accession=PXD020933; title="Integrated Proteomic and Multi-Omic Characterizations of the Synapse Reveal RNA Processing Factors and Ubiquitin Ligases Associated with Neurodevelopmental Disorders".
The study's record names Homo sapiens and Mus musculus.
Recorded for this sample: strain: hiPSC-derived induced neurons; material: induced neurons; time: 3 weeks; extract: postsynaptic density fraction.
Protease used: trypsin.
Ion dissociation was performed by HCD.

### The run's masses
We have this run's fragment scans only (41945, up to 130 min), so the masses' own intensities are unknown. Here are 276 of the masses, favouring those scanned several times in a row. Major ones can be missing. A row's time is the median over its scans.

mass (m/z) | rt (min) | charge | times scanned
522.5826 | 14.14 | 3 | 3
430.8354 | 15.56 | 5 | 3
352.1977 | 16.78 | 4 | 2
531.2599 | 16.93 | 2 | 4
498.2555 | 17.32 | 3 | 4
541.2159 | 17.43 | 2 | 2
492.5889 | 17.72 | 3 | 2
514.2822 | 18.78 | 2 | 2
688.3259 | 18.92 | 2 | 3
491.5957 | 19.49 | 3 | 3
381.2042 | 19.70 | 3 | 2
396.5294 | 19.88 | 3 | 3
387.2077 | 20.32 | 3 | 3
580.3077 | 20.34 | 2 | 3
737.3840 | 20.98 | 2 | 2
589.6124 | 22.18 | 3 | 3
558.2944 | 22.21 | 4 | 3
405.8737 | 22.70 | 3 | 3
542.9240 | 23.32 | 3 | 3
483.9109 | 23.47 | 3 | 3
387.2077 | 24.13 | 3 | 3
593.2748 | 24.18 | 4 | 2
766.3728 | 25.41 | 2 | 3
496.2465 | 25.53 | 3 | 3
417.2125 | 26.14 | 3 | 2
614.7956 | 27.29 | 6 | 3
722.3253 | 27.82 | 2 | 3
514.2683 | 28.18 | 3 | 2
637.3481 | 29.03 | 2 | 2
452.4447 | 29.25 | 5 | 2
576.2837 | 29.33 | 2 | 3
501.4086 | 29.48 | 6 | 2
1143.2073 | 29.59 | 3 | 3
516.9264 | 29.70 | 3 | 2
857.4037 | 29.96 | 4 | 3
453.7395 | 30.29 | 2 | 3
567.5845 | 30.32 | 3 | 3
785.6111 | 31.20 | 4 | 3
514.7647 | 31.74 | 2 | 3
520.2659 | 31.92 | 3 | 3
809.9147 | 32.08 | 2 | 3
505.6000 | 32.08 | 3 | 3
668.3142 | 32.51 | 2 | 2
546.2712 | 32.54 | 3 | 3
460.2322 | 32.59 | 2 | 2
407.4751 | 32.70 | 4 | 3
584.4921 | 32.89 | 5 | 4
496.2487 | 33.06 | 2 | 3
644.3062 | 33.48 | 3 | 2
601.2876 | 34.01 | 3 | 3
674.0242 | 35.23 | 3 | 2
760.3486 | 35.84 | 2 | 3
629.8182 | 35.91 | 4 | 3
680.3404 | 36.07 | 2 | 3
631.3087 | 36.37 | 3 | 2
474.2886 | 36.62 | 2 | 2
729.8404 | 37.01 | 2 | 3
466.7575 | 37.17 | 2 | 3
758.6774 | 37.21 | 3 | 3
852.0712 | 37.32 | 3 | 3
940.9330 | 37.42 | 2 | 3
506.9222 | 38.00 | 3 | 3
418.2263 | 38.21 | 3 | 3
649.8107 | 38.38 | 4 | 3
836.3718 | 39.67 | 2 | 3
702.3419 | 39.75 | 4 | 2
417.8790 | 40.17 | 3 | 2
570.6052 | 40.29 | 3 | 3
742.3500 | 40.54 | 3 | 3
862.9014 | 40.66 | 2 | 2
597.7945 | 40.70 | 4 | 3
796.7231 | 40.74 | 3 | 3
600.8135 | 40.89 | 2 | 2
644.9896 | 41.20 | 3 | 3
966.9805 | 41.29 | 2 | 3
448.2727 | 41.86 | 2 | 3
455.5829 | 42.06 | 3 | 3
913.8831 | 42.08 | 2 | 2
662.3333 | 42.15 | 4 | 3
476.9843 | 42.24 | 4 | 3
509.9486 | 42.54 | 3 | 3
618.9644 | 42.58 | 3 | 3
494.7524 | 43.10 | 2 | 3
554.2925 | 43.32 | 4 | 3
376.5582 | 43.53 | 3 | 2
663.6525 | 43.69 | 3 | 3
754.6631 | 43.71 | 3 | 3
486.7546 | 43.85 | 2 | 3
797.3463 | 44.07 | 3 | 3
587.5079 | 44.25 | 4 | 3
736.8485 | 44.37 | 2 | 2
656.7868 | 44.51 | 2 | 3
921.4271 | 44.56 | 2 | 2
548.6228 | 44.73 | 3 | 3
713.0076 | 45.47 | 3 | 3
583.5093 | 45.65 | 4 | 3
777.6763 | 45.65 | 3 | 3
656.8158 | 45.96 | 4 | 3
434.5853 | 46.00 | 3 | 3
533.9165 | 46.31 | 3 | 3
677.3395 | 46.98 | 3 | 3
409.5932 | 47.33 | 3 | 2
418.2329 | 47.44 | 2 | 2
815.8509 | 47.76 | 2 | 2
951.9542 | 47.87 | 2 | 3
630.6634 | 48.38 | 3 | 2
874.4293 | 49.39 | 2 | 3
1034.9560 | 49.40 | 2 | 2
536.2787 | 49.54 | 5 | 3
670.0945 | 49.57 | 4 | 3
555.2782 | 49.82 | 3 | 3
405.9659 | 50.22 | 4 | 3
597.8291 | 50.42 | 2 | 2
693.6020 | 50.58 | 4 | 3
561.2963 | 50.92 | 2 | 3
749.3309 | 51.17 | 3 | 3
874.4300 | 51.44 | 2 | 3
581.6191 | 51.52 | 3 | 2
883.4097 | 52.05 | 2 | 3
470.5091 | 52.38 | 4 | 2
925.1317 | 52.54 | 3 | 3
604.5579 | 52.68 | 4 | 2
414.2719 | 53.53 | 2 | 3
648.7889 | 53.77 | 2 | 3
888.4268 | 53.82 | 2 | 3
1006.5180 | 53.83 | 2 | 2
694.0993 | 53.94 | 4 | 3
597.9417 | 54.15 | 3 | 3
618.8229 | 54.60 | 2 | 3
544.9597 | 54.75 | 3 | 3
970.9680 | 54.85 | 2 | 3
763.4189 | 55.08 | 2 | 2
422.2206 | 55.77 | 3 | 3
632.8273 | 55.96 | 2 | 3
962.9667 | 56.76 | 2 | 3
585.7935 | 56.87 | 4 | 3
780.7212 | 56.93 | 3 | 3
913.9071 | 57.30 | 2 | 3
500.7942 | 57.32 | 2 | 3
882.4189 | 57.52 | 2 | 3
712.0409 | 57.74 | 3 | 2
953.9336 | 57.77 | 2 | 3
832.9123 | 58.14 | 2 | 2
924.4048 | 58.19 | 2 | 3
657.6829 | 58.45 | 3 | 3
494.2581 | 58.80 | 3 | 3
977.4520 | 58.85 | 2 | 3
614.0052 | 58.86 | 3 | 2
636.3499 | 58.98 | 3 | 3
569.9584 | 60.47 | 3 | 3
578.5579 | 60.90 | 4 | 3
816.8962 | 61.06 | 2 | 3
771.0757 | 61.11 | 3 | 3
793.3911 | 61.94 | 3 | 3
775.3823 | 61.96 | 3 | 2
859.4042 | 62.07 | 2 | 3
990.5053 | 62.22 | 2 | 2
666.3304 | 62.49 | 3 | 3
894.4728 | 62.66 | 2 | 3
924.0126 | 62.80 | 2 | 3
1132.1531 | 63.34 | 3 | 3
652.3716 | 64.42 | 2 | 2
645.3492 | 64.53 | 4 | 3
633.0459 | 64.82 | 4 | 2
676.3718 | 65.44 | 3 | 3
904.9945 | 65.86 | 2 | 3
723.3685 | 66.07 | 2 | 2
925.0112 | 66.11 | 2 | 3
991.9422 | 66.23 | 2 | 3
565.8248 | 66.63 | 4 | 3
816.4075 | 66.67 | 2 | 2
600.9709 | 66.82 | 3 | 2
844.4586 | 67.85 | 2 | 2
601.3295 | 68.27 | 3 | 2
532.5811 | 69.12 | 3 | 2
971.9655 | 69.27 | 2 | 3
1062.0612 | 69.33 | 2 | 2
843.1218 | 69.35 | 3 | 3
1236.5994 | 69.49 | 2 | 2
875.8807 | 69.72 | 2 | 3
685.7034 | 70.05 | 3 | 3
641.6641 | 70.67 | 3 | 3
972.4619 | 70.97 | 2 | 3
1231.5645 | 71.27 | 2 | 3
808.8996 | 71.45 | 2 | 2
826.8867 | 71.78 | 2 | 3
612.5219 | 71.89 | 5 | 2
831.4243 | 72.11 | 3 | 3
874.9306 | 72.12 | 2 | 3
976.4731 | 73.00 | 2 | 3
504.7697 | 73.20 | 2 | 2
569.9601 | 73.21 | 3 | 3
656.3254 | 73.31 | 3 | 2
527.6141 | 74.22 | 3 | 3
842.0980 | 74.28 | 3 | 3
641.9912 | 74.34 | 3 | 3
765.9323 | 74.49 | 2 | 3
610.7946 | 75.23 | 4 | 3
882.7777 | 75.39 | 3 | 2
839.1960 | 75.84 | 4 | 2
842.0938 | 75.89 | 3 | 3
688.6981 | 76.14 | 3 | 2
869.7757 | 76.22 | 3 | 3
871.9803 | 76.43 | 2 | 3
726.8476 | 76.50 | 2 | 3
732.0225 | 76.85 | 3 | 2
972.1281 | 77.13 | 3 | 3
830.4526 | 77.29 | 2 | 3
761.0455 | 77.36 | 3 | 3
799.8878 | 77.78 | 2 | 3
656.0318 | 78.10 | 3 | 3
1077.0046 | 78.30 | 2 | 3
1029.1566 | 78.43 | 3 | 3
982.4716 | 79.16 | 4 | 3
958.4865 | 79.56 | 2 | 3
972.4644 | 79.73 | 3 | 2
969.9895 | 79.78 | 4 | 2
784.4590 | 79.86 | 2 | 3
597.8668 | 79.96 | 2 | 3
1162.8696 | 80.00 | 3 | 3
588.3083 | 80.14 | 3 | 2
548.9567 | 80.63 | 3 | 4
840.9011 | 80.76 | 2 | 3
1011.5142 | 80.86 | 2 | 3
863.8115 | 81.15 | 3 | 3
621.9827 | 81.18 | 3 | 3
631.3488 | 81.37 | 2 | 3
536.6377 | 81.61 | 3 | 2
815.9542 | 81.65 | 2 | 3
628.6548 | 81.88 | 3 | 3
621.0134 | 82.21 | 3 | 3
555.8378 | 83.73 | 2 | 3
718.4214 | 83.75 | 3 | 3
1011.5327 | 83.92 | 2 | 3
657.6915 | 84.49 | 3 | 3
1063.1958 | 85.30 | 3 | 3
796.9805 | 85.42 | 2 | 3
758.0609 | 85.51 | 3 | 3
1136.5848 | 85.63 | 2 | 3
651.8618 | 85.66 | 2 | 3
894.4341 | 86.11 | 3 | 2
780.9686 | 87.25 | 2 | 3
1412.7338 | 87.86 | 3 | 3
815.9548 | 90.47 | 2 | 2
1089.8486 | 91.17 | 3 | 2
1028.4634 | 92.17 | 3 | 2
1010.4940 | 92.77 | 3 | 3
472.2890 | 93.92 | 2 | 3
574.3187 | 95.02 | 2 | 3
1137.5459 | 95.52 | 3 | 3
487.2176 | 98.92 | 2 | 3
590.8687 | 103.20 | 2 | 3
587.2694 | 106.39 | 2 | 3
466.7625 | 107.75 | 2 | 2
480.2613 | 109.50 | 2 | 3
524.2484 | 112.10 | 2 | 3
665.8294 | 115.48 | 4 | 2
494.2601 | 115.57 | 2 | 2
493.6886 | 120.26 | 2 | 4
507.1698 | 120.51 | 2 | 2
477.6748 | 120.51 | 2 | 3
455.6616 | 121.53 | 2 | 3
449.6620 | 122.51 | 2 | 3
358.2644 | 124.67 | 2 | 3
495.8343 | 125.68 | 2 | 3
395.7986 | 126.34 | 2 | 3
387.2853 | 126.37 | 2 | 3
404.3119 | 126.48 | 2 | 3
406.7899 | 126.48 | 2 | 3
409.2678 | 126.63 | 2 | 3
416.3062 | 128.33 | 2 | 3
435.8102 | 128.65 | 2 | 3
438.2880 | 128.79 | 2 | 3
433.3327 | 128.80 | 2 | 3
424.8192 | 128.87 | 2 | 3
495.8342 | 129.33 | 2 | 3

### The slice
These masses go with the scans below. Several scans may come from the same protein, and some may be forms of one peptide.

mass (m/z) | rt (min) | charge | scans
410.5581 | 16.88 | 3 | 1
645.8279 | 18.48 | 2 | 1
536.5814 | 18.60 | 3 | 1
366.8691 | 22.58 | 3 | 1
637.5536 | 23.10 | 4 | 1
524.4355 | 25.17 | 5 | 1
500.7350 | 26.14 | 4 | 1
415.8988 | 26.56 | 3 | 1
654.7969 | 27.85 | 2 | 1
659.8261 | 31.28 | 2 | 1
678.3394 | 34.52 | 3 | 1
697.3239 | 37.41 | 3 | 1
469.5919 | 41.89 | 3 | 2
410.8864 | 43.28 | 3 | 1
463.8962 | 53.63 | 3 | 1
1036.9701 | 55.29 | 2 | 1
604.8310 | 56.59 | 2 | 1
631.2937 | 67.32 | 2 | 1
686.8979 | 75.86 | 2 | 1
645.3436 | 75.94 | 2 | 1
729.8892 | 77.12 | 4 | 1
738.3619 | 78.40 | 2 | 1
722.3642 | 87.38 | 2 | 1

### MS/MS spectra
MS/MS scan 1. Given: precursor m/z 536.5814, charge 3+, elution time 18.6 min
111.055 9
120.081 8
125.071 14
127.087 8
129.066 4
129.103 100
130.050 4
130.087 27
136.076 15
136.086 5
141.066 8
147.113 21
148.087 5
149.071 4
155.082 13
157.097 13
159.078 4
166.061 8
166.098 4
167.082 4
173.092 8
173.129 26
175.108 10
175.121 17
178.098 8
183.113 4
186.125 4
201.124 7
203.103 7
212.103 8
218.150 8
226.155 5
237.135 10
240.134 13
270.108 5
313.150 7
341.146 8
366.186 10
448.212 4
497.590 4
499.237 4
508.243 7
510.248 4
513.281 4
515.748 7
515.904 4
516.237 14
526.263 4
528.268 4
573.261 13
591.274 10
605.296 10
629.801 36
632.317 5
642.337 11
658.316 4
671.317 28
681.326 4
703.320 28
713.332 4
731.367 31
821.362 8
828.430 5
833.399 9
Peak identities: 175.12 (y1+); 591.27 (y5+); 515.75 (y9++); 573.26 (y10++); 629.80 (y11++); 703.32 (y12++); 203.10 (b2+); 516.24 (y4-H2O+); 175.11 (a2+)
First choice: TTM[+15.9949]LDRGPEGQAC[+57.0215]R
Estimated probability: 0.90
Competing matches: nothing close
From: Unconventional myosin-XVIIIa (MYO18A, Q92614)

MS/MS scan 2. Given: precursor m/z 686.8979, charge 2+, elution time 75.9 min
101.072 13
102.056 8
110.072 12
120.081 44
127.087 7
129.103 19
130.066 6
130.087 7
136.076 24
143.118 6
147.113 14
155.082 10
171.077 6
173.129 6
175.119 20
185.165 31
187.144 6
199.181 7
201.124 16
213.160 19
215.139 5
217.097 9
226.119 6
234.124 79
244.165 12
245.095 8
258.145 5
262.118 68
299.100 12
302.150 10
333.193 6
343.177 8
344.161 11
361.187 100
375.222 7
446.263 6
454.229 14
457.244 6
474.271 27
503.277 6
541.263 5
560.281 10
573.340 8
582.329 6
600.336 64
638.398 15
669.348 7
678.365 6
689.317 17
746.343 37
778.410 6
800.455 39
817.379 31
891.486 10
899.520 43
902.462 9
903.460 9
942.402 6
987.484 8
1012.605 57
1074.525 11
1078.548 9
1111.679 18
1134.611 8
Peak identities: 147.11 (y1+); 375.22 (y3+); 446.26 (y4+); 600.34 (y6+); 800.46 (y8+); 899.52 (y9+); 1012.61 (y10+); 1111.68 (y11+); 262.12 (b2+); 361.19 (b3+); 474.27 (b4+); 573.34 (b5+); 129.10 (y1-H2O+); 130.09 (y1-NH3+); 582.33 (y6-H2O+); 245.10 (b2-NH3+); 343.18 (b3-H2O+); 344.16 (b3-NH3+); 457.24 (b4-NH3+); 234.12 (a2+); 333.19 (a3+); 127.09 (int PG-CO); 155.08 (int PG); 173.13 (int LS-CO); 185.17 (int VL-CO); 201.12 (int LS); 213.16 (int VL); 226.12 (int PGA); 454.23 (int PGALD); 120.08 (imm(F))
First choice: NFVLVLSPGALDK
Estimated probability: 0.99
Competing matches: nothing close
From: NAD(+) hydrolase SARM1 (SARM1, Q6SZW1)

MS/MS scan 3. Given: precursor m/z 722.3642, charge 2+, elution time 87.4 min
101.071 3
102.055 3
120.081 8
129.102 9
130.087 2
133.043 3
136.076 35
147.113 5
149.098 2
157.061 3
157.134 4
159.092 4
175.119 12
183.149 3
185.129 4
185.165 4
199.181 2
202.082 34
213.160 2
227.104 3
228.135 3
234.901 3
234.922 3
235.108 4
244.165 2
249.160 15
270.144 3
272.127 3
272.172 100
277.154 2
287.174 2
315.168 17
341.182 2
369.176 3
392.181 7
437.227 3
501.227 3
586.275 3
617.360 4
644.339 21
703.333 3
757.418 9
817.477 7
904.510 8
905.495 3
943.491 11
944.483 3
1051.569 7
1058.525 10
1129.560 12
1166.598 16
Peak identities: 175.12 (y1+); 272.17 (y2+); 644.34 (y6+); 757.42 (y7+); 943.49 (y8+); 1058.53 (y9+); 1129.56 (y10+); 202.08 (b2+); 315.17 (b3+); 501.23 (b5+); 369.18 (b4-NH3+); 287.17 (a3+); 157.13 (int LA-CO); 185.13 (int LA); 228.14 (int NL); 159.09 (imm(W))
First choice: SNLADWLGSLDPR
Estimated probability: 0.99
Competing matches: nothing close
From: NAD(+) hydrolase SARM1 (SARM1, Q6SZW1)

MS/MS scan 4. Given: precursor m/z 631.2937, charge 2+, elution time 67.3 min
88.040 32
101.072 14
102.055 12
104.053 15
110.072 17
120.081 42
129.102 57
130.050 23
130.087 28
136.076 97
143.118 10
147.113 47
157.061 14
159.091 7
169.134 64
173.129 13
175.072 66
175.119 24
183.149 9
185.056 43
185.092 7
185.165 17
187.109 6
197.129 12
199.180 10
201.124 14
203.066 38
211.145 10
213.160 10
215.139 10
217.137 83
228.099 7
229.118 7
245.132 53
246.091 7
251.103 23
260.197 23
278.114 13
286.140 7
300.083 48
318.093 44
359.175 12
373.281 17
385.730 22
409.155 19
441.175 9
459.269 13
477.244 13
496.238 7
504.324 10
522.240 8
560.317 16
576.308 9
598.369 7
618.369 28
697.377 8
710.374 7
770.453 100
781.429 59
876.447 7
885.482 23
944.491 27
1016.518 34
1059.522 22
Peak identities: 147.11 (y1+); 260.20 (y2+); 373.28 (y3+); 504.32 (y4+); 618.37 (y5+); 781.43 (y6+); 944.49 (y7+); 1059.52 (y8+); 203.07 (b2+); 318.09 (b3+); 129.10 (y1-H2O+); 130.09 (y1-NH3+); 185.06 (b2-H2O+); 300.08 (b3-H2O+); 88.04 (a1+); 175.07 (a2+); 217.14 (int ML-CO); 245.13 (int ML); 246.09 (int NM); 278.11 (int YN); 359.18 (int NML); 409.16 (int YNM); 441.18 (int YYN); 522.24 (int YNML); 104.05 (imm(M)); 136.08 (imm(Y))
First choice: DSDYYNMLLK
Estimated probability: 0.99
Competing matches: nothing close
From: AP-2 complex subunit beta (AP2B1, P63010)

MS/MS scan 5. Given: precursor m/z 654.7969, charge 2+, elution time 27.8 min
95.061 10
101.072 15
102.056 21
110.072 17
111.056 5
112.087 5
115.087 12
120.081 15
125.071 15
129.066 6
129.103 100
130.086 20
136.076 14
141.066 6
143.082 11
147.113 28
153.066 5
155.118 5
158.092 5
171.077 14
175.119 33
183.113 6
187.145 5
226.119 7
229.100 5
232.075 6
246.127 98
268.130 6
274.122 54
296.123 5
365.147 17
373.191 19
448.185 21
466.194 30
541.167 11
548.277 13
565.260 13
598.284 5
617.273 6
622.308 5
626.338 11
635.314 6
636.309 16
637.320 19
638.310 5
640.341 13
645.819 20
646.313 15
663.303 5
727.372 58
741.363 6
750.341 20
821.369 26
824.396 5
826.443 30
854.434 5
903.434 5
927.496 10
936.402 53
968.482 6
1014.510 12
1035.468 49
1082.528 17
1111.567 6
Peak identities: 175.12 (y1+); 548.28 (y5+); 663.30 (y6+); 750.34 (y7+); 821.37 (y8+); 936.40 (y9+); 1035.47 (y10+); 274.12 (b2+); 373.19 (b3+); 158.09 (y1-NH3+); 246.13 (a2+); 101.07 (imm(Q)); 112.09 (imm(R-NH3))
First choice: C[+57.0215]LVDASDTSQGR
Estimated probability: 0.99
Competing matches: nothing close
From: NAD(+) hydrolase SARM1 (SARM1, Q6SZW1)

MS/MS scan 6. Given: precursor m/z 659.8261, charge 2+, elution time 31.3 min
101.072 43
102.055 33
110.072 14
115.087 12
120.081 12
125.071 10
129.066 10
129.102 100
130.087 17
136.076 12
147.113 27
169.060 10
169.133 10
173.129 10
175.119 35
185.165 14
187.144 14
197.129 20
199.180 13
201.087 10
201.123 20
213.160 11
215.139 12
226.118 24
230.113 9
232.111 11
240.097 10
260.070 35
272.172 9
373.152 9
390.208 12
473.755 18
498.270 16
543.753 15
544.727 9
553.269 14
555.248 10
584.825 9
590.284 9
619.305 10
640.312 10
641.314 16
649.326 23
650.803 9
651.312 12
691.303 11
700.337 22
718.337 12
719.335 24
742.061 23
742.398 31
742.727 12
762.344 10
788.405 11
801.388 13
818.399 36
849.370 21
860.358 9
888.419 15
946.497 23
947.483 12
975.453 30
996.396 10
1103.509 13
Peak identities: 175.12 (y1+); 590.28 (y5+); 719.34 (y6+); 818.40 (y7+); 946.50 (y8+); 473.76 (y8++); 260.07 (b2+); 373.15 (b3+); 801.39 (y7-NH3+); 651.31 (precursor-NH3++); 101.07 (imm(Q)); 102.06 (imm(E))
First choice: [+27.9949]-C[+57.0215]AIKVEQSAER
Estimated probability: 0.80
Competing matches: nothing close
From: AP-2 complex subunit beta (AP2B1, P63010) (or a close relative), if the peptide is right

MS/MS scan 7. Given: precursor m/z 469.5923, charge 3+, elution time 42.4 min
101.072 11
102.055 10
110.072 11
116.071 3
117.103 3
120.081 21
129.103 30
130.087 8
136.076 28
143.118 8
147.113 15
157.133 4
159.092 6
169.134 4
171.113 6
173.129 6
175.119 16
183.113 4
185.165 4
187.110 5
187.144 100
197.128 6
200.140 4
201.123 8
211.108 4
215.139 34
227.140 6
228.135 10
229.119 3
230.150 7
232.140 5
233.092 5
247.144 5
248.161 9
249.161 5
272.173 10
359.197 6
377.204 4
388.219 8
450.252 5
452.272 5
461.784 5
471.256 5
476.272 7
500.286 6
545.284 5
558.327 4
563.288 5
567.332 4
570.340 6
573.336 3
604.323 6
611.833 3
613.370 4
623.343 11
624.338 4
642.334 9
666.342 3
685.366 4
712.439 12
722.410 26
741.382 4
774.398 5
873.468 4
Peak identities: 175.12 (y1+); 272.17 (y2+); 359.20 (y3+); 545.28 (y4+); 642.33 (y5+); 567.33 (b5+); 157.13 (a2+); 102.06 (imm(E)); 159.09 (imm(W))
First choice: ALREPPTPWSPR
Estimated probability: 0.90
Competing matches: nothing close
From: NEDD4-binding protein 3 (N4BP3, O15049)
Further peaks fit a co-eluting peptide: TIVFVETK/2 at m/z 468.78, with 147.11 (y1+); 215.14 (b2+); 248.16 (y2+); 377.20 (y3+); 476.27 (y4+); 623.34 (y5+); 722.41 (y6+)

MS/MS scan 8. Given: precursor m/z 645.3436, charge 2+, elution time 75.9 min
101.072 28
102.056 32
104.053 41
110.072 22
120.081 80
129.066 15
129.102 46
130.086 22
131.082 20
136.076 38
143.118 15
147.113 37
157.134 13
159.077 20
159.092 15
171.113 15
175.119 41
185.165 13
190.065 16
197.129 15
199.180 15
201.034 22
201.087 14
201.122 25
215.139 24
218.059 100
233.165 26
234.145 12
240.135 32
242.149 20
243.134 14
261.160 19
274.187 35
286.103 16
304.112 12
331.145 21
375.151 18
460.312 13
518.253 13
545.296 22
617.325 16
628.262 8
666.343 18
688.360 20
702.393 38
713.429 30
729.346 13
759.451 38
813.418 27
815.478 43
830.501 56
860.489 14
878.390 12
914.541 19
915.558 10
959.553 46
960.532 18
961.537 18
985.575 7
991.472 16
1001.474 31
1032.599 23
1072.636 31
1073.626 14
Peak identities: 147.11 (y1+); 460.31 (y4+); 759.45 (y7+); 830.50 (y8+); 959.55 (y9+); 1072.64 (y10+); 218.06 (b2+); 331.15 (b3+); 129.10 (y1-H2O+); 130.09 (y1-NH3+); 190.07 (a2+); 242.15 (int AGL); 102.06 (imm(E))
First choice: GC[+57.0215]LEAGLESLLK
Estimated probability: 0.99
Competing matches: nothing close
From: F-box only protein 41 (FBXO41, Q8TF61)

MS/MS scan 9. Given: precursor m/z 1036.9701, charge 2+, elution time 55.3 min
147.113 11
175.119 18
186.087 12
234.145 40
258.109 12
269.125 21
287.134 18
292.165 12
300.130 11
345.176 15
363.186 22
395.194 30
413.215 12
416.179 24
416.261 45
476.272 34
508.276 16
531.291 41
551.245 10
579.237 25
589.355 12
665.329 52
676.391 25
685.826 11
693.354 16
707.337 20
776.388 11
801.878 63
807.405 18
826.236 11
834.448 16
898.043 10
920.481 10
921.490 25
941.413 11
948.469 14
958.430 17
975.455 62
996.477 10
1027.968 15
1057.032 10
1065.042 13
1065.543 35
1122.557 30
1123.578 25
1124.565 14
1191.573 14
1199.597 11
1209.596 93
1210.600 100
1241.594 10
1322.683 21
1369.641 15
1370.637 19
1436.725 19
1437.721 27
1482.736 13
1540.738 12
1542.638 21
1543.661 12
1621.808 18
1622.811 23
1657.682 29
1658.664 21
Peak identities: 175.12 (y1+); 416.26 (y3+); 531.29 (y4+); 665.33 (y12++); 801.88 (y15++); 1542.64 (b15+); 1657.68 (b16+); 996.48 (y9-NH3+); 1210.60 (y11-H2O+); 1027.97 (precursor-H2O++)
First choice: C[+39.9949]LVDASDTSQGRGPDDLQR
Estimated probability: 0.35
Competing matches: nothing close
From: NAD(+) hydrolase SARM1 (SARM1, Q6SZW1), if the peptide is right

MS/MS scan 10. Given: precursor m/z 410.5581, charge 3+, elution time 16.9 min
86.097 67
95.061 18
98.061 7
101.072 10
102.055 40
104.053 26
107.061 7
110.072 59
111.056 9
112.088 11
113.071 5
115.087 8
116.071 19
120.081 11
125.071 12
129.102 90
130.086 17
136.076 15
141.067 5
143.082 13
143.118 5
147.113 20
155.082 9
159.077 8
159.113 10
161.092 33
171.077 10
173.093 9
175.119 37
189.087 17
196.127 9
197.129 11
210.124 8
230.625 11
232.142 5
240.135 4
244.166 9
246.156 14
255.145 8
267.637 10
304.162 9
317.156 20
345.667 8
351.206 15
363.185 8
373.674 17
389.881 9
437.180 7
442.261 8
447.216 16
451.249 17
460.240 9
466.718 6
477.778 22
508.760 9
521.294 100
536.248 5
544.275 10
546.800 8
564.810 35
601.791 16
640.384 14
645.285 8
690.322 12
Peak identities: 175.12 (y1+); 640.38 (y6+); 442.26 (y8++); 477.78 (y9++); 521.29 (y10++); 564.81 (y11++); 189.09 (b2+); 255.15 (y2-NH3+); 171.08 (b2-H2O+); 161.09 (a2+); 86.10 (imm(L/I)); 112.09 (imm(R-NH3))
First choice: TSSASRPASLPR
Estimated probability: 0.99
Competing matches: nothing close
From: Cytospin-A (SPECC1L, Q69YQ0)

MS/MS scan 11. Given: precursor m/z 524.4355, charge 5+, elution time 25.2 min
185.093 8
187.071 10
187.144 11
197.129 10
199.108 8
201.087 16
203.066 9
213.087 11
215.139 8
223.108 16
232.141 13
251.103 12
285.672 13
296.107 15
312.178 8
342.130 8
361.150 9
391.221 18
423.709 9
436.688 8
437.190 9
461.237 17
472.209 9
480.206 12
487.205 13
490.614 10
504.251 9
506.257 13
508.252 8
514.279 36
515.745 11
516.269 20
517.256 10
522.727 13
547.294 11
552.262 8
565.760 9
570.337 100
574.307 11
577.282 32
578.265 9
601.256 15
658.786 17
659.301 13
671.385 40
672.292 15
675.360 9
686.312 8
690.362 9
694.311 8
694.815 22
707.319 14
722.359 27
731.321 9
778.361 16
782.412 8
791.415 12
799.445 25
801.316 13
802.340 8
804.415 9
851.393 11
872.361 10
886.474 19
Peak identities: 312.18 (y2+); 472.21 (y3+); 601.26 (y4+); 201.09 (y4+++); 672.29 (y5+); 801.32 (y6+); 872.36 (y7+); 436.69 (y7++); 487.21 (y8++); 522.73 (y9++); 187.07 (b2+); 565.76 (b11++); 658.79 (b13++); 694.31 (b14++); 437.19 (y7++ isotope); 694.82 (b14++ isotope)
First choice: DAGSRDEKAEAGEAGQATAEAEC[+57.0215]HR isolated at M+2
Estimated probability: 0.98
Competing matches: nothing close
From: Probable bifunctional dTTP/UTP pyrophosphatase/methyltransferase protein (ASMTL, O95671)

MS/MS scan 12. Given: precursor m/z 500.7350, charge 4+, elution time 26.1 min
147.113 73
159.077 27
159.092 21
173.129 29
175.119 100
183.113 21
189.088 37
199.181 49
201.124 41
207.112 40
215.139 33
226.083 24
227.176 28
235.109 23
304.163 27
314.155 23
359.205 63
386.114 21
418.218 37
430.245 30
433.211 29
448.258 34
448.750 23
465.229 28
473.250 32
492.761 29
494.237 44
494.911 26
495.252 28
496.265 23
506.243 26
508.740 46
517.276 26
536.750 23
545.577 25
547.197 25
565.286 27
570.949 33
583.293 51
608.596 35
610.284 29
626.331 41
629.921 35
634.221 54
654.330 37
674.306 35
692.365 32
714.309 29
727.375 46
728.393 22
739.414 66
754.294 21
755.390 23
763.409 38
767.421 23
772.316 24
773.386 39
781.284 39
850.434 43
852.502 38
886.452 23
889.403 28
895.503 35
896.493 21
Peak identities: 175.12 (y1+); 430.25 (y4+); 755.39 (y7+); 465.23 (y9++); 508.74 (y10++); 565.29 (y11++); 207.11 (y4-NH3++); 754.29 (b7-H2O+)
First choice: MDHETASVLSSSSTHSAPR
Estimated probability: 0.90
Competing matches: nothing close
From: Adenomatous polyposis coli protein (APC, P25054)

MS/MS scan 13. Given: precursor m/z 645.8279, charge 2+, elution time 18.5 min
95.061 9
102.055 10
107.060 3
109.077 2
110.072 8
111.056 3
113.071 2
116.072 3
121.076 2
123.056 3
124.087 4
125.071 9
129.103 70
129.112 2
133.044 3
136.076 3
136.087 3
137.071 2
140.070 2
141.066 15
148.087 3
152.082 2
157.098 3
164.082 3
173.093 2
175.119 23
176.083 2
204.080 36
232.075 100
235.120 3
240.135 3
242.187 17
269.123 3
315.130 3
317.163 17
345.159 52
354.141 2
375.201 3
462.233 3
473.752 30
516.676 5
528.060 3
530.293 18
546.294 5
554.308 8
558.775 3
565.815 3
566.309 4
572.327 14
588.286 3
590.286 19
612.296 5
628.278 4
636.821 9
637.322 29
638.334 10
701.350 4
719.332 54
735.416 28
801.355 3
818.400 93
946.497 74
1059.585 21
Peak identities: 175.12 (y1+); 375.20 (y3+); 462.23 (y4+); 590.29 (y5+); 719.33 (y6+); 818.40 (y7+); 946.50 (y8+); 473.75 (y8++); 1059.59 (y9+); 530.29 (y9++); 565.82 (y10++); 232.08 (b2+); 345.16 (b3+); 572.33 (b5+); 558.78 (b10++); 554.31 (b5-H2O+); 133.04 (a1+); 204.08 (a2+); 317.16 (a3+); 636.82 (precursor-H2O++); 242.19 (int IK); 102.06 (imm(E))
First choice: C[+57.0215]AIKVEQSAER
Estimated probability: 0.99
Competing matches: nothing close
From: AP-2 complex subunit beta (AP2B1, P63010) (or a close relative)

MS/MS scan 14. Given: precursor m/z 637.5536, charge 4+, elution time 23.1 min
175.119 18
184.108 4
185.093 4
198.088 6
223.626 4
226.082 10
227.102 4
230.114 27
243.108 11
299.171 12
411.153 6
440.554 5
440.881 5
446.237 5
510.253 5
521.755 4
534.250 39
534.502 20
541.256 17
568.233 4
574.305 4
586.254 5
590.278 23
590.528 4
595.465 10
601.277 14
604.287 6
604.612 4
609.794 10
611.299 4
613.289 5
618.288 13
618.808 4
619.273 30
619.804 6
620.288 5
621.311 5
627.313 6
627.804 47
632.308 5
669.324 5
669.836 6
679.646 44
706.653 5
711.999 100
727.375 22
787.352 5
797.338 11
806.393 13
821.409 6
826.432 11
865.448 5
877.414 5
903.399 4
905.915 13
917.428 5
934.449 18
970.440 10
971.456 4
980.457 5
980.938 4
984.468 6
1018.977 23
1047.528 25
Peak identities: 175.12 (y1+); 223.63 (y3++); 541.26 (y10++); 669.32 (y12++); 877.41 (y16++); 905.92 (y17++); 604.29 (y17+++); 970.44 (y18++); 1018.98 (y19++); 679.65 (y19+++); 712.00 (y20+++); 299.17 (b3+); 984.47 (b20-H2O++); 230.11 (int GTA)
First choice: AVQNPPEGTAEDQKGGAAYTDRDR isolated at M+1
Estimated probability: 0.85
Competing matches: nothing close
From: cGMP-dependent 3',5'-cyclic phosphodiesterase (PDE2A, O00408)

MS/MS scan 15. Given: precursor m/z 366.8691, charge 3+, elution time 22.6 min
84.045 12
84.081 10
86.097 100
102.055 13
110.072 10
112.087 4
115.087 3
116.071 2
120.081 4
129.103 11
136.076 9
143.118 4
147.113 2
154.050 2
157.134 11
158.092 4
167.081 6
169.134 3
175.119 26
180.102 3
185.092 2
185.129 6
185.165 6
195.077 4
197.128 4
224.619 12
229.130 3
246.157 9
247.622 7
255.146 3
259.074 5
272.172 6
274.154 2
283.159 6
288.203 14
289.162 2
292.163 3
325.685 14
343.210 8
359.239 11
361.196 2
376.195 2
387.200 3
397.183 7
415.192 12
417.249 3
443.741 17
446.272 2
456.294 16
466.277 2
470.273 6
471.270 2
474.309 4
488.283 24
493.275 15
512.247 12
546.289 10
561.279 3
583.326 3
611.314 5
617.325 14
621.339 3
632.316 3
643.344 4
Peak identities: 175.12 (y1+); 246.16 (y2+); 359.24 (y3+); 488.28 (y4+); 415.19 (b3+); 512.25 (b4+); 611.31 (b5+); 158.09 (y1-NH3+); 229.13 (y2-NH3+); 470.27 (y4-H2O+); 397.18 (b3-H2O+); 247.62 (b4-H2O++); 102.06 (a1+); 387.20 (a3+); 361.20 (precursor-NH3+++); 157.13 (int LA-CO); 169.13 (int PV-CO); 185.13 (int LA); 197.13 (int PV); 84.05 (imm(E-H2O)); 86.10 (imm(L/I)); 112.09 (imm(R-NH3))
First choice: EREPVELAR
Estimated probability: 0.99
Competing matches: nothing close
From: NAD(+) hydrolase SARM1 (SARM1, Q6SZW1)

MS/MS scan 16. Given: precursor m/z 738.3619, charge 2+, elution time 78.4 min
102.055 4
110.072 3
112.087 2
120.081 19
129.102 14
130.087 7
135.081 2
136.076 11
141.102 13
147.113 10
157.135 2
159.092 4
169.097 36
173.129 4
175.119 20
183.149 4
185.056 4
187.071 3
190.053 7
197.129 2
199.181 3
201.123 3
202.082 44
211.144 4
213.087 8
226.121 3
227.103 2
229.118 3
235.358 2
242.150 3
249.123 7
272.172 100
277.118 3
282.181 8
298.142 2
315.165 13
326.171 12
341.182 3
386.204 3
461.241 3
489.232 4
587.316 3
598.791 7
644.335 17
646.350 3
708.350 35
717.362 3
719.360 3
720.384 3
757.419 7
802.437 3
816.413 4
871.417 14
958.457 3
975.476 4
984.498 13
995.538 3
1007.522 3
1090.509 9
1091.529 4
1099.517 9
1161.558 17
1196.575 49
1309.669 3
Against scan 3, the neutral mass is about 32.00 Da heavier. Recurring here: scan 3's b2+, b3+, y1+, y2+, y6+ and y7+. Shifted by that mass: that scan's y8+ to 975.48, y9+ to 1090.51, y10+ to 1161.56.
Peak identities: 175.12 (y1+); 272.17 (y2+); 587.32 (y5+); 644.34 (y6+); 757.42 (y7+); 975.48 (y8+); 1090.51 (y9+); 1161.56 (y10+); 202.08 (b2+); 315.17 (b3+); 386.20 (b4+); 958.46 (y8-NH3+); 185.06 (b2-NH3+); 298.14 (b3-NH3+); 173.13 (int SL-CO); 187.07 (int AD); 201.12 (int SL); 213.09 (int DP); 229.12 (int LD); 326.17 (int LDP); 112.09 (imm(R-NH3)); 159.09 (imm(W))
First choice: SNLADW[+31.9898]LGSLDPR
Estimated probability: 0.90
Competing matches: nothing close
From: NAD(+) hydrolase SARM1 (SARM1, Q6SZW1)

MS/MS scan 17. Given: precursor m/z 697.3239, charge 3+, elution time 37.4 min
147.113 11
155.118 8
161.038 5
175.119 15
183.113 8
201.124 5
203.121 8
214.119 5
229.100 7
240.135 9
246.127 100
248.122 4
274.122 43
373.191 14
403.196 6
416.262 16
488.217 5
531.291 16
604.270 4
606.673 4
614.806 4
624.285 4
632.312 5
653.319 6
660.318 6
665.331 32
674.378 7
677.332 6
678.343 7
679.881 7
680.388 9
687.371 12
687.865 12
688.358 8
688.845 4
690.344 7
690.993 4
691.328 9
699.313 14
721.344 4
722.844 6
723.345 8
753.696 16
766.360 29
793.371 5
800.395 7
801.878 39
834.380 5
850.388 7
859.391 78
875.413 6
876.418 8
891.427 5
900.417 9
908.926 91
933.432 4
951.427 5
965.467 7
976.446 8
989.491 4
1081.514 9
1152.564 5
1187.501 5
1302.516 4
Against scan 5, this peptide measures about 781.37 Da heavier. Recurring here: that scan's b2+, b3+ and y1+.
Peak identities: 175.12 (y1+); 416.26 (y3+); 531.29 (y4+); 800.40 (y7+); 614.81 (y11++); 665.33 (y12++); 722.84 (y13++); 766.36 (y14++); 801.88 (y15++); 859.39 (y16++); 908.93 (y17++); 965.47 (y18++); 274.12 (b2+); 373.19 (b3+); 488.22 (b4+); 793.37 (y15-NH3++); 850.39 (y16-H2O++); 900.42 (y17-NH3++); 246.13 (a2+); 691.33 (precursor-H2O+++); 723.35 (y13++ isotope)
First choice: C[+57.0215]LVDASDTSQGRGPDDLQR
Estimated probability: 0.99
Competing matches: nothing close
From: NAD(+) hydrolase SARM1 (SARM1, Q6SZW1)

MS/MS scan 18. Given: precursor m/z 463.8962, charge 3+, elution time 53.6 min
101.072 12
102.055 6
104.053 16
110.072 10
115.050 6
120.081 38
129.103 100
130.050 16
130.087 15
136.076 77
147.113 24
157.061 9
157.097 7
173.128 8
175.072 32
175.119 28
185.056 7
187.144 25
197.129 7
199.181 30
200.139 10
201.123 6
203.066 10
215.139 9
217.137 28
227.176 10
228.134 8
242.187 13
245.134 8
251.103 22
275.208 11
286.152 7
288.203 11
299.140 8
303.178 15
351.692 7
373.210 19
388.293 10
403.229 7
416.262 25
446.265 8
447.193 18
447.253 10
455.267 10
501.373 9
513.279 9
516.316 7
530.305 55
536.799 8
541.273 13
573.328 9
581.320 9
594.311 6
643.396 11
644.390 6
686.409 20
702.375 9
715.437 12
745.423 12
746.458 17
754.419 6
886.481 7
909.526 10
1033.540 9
Relative to scan 4, this peptide measures about 128.09 Da heavier. Shared peaks include that scan's b2+ and y1+. Shifted by that mass: that scan's y2+ to 388.29 (y3+ here), y3+ to 501.37 (y4+ here), y5+ to 746.46 (y6+ here), y6+ to 909.53 (y7+ here).
Peak identities: 147.11 (y1+); 275.21 (y2+); 388.29 (y3+); 501.37 (y4+); 746.46 (y6+); 909.53 (y7+); 455.27 (y7++); 536.80 (y8++); 594.31 (y9++); 203.07 (b2+); 129.10 (y1-H2O+); 130.09 (y1-NH3+); 185.06 (b2-H2O+); 175.07 (a2+); 104.05 (imm(M)); 136.08 (imm(Y))
First choice: DSDYYNMLLKK
Estimated probability: 0.99
Competing matches: nothing close
From: AP-2 complex subunit beta (AP2B1, P63010)
Further peaks fit a co-eluting peptide: LLKFDQLNIQR/3 at m/z 463.27, with 175.12 (y1+); 227.18 (b2+); 303.18 (y2+); 416.26 (y3+); 530.31 (y4+); 745.42 (b6+); 886.48 (y7+); 1033.54 (y8+)

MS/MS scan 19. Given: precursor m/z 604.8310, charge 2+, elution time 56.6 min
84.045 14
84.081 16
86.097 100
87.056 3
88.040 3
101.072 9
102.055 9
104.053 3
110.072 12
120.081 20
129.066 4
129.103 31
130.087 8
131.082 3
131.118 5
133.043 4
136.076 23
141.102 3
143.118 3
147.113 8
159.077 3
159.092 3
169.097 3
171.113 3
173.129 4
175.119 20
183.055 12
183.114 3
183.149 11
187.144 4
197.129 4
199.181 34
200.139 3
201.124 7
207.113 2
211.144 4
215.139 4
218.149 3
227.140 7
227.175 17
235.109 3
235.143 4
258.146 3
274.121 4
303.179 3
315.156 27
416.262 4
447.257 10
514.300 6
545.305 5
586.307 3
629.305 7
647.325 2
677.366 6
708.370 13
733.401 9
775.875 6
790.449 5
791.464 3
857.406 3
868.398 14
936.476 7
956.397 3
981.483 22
Peak identities: no ion series assigned
First choice: unassigned

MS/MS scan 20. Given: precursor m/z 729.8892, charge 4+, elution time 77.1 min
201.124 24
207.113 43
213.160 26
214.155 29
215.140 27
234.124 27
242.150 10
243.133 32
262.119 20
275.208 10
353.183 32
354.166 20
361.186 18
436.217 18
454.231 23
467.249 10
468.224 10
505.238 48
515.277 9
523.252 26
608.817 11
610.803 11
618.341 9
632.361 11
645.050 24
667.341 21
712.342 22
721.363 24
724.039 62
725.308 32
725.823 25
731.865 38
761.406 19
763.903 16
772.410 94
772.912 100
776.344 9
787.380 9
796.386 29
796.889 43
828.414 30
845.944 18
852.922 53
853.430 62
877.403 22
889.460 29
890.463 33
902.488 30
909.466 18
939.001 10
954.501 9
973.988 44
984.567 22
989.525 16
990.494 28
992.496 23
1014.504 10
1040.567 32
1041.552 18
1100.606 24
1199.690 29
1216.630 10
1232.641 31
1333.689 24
Peak identities: 275.21 (y2+); 618.34 (y5+); 902.49 (y8+); 1232.64 (y11+); 1333.69 (y12+); 667.34 (y12++); 772.41 (y14++); 515.28 (y14+++); 845.94 (y15++); 889.46 (y16++); 939.00 (y17++); 213.16 (b2+); 1040.57 (b10+); 763.90 (y14-NH3++); 772.91 (y14++ isotope)
First choice: VIGDKVLGEEVSFPLTGC[+57.0215]LGQVVEDKK
Estimated probability: 0.90
Competing matches: nothing close
From: cGMP-dependent 3',5'-cyclic phosphodiesterase (PDE2A, O00408)

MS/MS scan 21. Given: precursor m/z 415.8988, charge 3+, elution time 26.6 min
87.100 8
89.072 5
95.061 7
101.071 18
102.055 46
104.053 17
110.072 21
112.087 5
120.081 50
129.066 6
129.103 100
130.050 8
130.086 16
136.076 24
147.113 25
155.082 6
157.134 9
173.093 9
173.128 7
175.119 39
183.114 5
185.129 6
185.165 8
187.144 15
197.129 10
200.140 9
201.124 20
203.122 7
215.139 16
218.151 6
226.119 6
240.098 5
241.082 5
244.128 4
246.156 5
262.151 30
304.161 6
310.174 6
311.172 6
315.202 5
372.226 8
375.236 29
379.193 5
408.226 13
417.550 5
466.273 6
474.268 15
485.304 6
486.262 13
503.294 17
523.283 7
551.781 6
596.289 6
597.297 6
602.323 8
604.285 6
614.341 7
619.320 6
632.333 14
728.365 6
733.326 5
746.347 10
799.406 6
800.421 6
Peak identities: 175.12 (y1+); 262.15 (y2+); 375.24 (y3+); 503.29 (y4+); 632.33 (y5+); 200.14 (b2+); 372.23 (b4+); 485.30 (b5+); 614.34 (b6+); 486.26 (y4-NH3+); 183.11 (b2-NH3+); 101.07 (imm(Q)); 102.06 (imm(E)); 112.09 (imm(R-NH3))
First choice: AKTALEEQLSR
Estimated probability: 0.99
Competing matches: nothing close
From: Unconventional myosin-XVIIIa (MYO18A, Q92614)

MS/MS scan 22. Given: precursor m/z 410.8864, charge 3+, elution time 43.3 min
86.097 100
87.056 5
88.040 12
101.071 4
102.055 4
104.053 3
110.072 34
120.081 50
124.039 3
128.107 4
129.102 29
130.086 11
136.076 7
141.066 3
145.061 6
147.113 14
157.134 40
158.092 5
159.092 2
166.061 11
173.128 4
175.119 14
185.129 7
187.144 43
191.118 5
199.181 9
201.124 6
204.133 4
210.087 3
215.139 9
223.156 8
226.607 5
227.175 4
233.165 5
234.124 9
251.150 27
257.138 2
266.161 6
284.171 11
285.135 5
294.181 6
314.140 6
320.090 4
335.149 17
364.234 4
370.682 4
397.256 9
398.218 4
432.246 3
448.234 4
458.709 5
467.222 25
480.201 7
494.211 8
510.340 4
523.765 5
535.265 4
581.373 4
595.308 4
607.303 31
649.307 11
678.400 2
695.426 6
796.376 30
Peak identities: 175.12 (y1+); 335.15 (y2+); 448.23 (y3+); 535.27 (y4+); 649.31 (y5+); 796.38 (y6+); 467.22 (y7++); 523.77 (y8++); 185.13 (b2+); 158.09 (y1-NH3+); 458.71 (y7-NH3++); 157.13 (a2+); 173.13 (int SI-CO); 199.18 (int LL-CO); 201.12 (int SI); 223.16 (int LH-CO); 227.18 (int LL); 251.15 (int LH); 257.14 (int HF-CO); 285.14 (int HF); 364.23 (int LLH); 398.22 (int LHF); 86.10 (imm(L/I)); 87.06 (imm(N)); 110.07 (imm(H)); 120.08 (imm(F))
First choice: ALLHFNSIC[+57.0215]R
Estimated probability: 0.99
Competing matches: nothing close
From: F-box only protein 41 (FBXO41, Q8TF61)

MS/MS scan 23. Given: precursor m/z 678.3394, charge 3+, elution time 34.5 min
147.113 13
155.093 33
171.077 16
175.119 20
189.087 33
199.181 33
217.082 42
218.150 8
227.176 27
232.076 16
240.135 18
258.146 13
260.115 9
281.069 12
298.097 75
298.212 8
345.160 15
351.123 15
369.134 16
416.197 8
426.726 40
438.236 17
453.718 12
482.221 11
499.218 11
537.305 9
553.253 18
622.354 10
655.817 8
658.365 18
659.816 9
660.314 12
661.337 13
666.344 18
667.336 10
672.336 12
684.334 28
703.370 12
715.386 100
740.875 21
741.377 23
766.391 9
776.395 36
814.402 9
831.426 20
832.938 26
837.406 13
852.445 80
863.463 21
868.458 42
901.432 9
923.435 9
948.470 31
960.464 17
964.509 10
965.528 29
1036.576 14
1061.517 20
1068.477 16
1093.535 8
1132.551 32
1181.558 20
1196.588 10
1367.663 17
Peak identities: 175.12 (y1+); 658.37 (y6+); 715.39 (y7+); 852.45 (y8+); 426.73 (y8++); 965.53 (y9+); 1036.58 (y10+); 1196.59 (y11+); 655.82 (y12++); 1367.66 (y13+); 684.33 (y13++); 740.88 (y14++); 776.40 (y15++); 832.94 (y16++); 868.46 (y17++); 948.47 (y18++); 298.10 (b2+); 369.13 (b3+); 482.22 (b4+); 553.25 (b5+); 666.34 (b6+); 837.41 (b8+); 499.22 (b9++); 1068.48 (b10+); 1181.56 (b11+); 659.82 (b12++); 351.12 (b3-H2O+); 672.34 (precursor-H2O+++); 232.08 (int C[+57.0215]A); 298.21 (int LAL); 345.16 (int C[+57.0215]AL); 416.20 (int C[+57.0215]ALA); 660.31 (b12++ isotope); 741.38 (y14++ isotope)
First choice: HC[+57.0215]ALALGNC[+57.0215]ALHGGQAVQR
Estimated probability: 0.99
Competing matches: nothing close
From: NAD(+) hydrolase SARM1 (SARM1, Q6SZW1)
Further peaks fit a co-eluting peptide: SEIGEKQDTELQEKETPTQVYQK/4 at m/z 677.84, with 147.11 (y1+); 217.08 (b2+); 438.24 (y3+); 537.31 (y4+); 863.46 (y7+); 964.51 (y8+)

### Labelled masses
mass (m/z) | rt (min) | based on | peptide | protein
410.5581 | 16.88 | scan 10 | TSSASRPASLPR | SPECC1L
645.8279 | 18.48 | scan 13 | C[+57.0215]AIKVEQSAER | AP2B1 (or a close relative)
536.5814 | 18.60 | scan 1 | TTM[+15.9949]LDRGPEGQAC[+57.0215]R | MYO18A
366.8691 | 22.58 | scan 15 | EREPVELAR | SARM1
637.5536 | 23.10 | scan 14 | AVQNPPEGTAEDQKGGAAYTDRDR isolated at M+1 | PDE2A
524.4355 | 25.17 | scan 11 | DAGSRDEKAEAGEAGQATAEAEC[+57.0215]HR isolated at M+2 | ASMTL
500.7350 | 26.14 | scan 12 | MDHETASVLSSSSTHSAPR | APC
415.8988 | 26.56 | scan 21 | AKTALEEQLSR | MYO18A
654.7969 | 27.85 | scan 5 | C[+57.0215]LVDASDTSQGR | SARM1
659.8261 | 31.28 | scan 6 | [+27.9949]-C[+57.0215]AIKVEQSAER (uncertain) | AP2B1 (or a close relative), if the peptide is right
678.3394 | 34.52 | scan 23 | HC[+57.0215]ALALGNC[+57.0215]ALHGGQAVQR | SARM1
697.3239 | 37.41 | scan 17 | C[+57.0215]LVDASDTSQGRGPDDLQR | SARM1
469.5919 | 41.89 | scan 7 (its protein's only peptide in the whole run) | ALREPPTPWSPR | N4BP3 (rests on one peptide)
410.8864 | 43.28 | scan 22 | ALLHFNSIC[+57.0215]R | FBXO41
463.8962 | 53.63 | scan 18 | DSDYYNMLLKK | AP2B1
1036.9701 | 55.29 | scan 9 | C[+39.9949]LVDASDTSQGRGPDDLQR (only a guess) | SARM1, if the peptide is right
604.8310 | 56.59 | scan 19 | no label | -
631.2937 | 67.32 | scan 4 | DSDYYNMLLK | AP2B1
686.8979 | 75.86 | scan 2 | NFVLVLSPGALDK | SARM1
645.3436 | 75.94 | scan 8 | GC[+57.0215]LEAGLESLLK | FBXO41
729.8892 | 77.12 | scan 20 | VIGDKVLGEEVSFPLTGC[+57.0215]LGQVVEDKK | PDE2A
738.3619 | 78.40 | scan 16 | SNLADW[+31.9898]LGSLDPR | SARM1
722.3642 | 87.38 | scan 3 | SNLADWLGSLDPR | SARM1

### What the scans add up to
- Scans 1 and 21: 2 peptides of Unconventional myosin-XVIIIa (MYO18A, Q92614). These scans cover residues 238-251 and 1726-1736 of its 2054 residues.
- Scans 2, 3, 5, 15, 16, 17 and 23: 6 peptides of NAD(+) hydrolase SARM1 (SARM1, Q6SZW1). These scans cover residues 174-182, 225-243, 311-329, 485-497 and 616-628 of its 724 residues. Scan 9 may belong here too.
- Scans 4, 13 and 18: 3 peptides of AP-2 complex subunit beta (AP2B1, P63010). These scans cover residues 273-283 and 380-390 of its 937 residues. 1 of the peptides could also come from a close relative. Scan 6 may belong here too.
- Scans 8 and 22: 2 peptides of F-box only protein 41 (FBXO41, Q8TF61). These scans cover residues 642-653 and 811-820 of its 875 residues.
- Scans 14 and 20: 2 peptides of cGMP-dependent 3',5'-cyclic phosphodiesterase (PDE2A, O00408). These scans cover residues 205-228 and 278-304 of its 941 residues.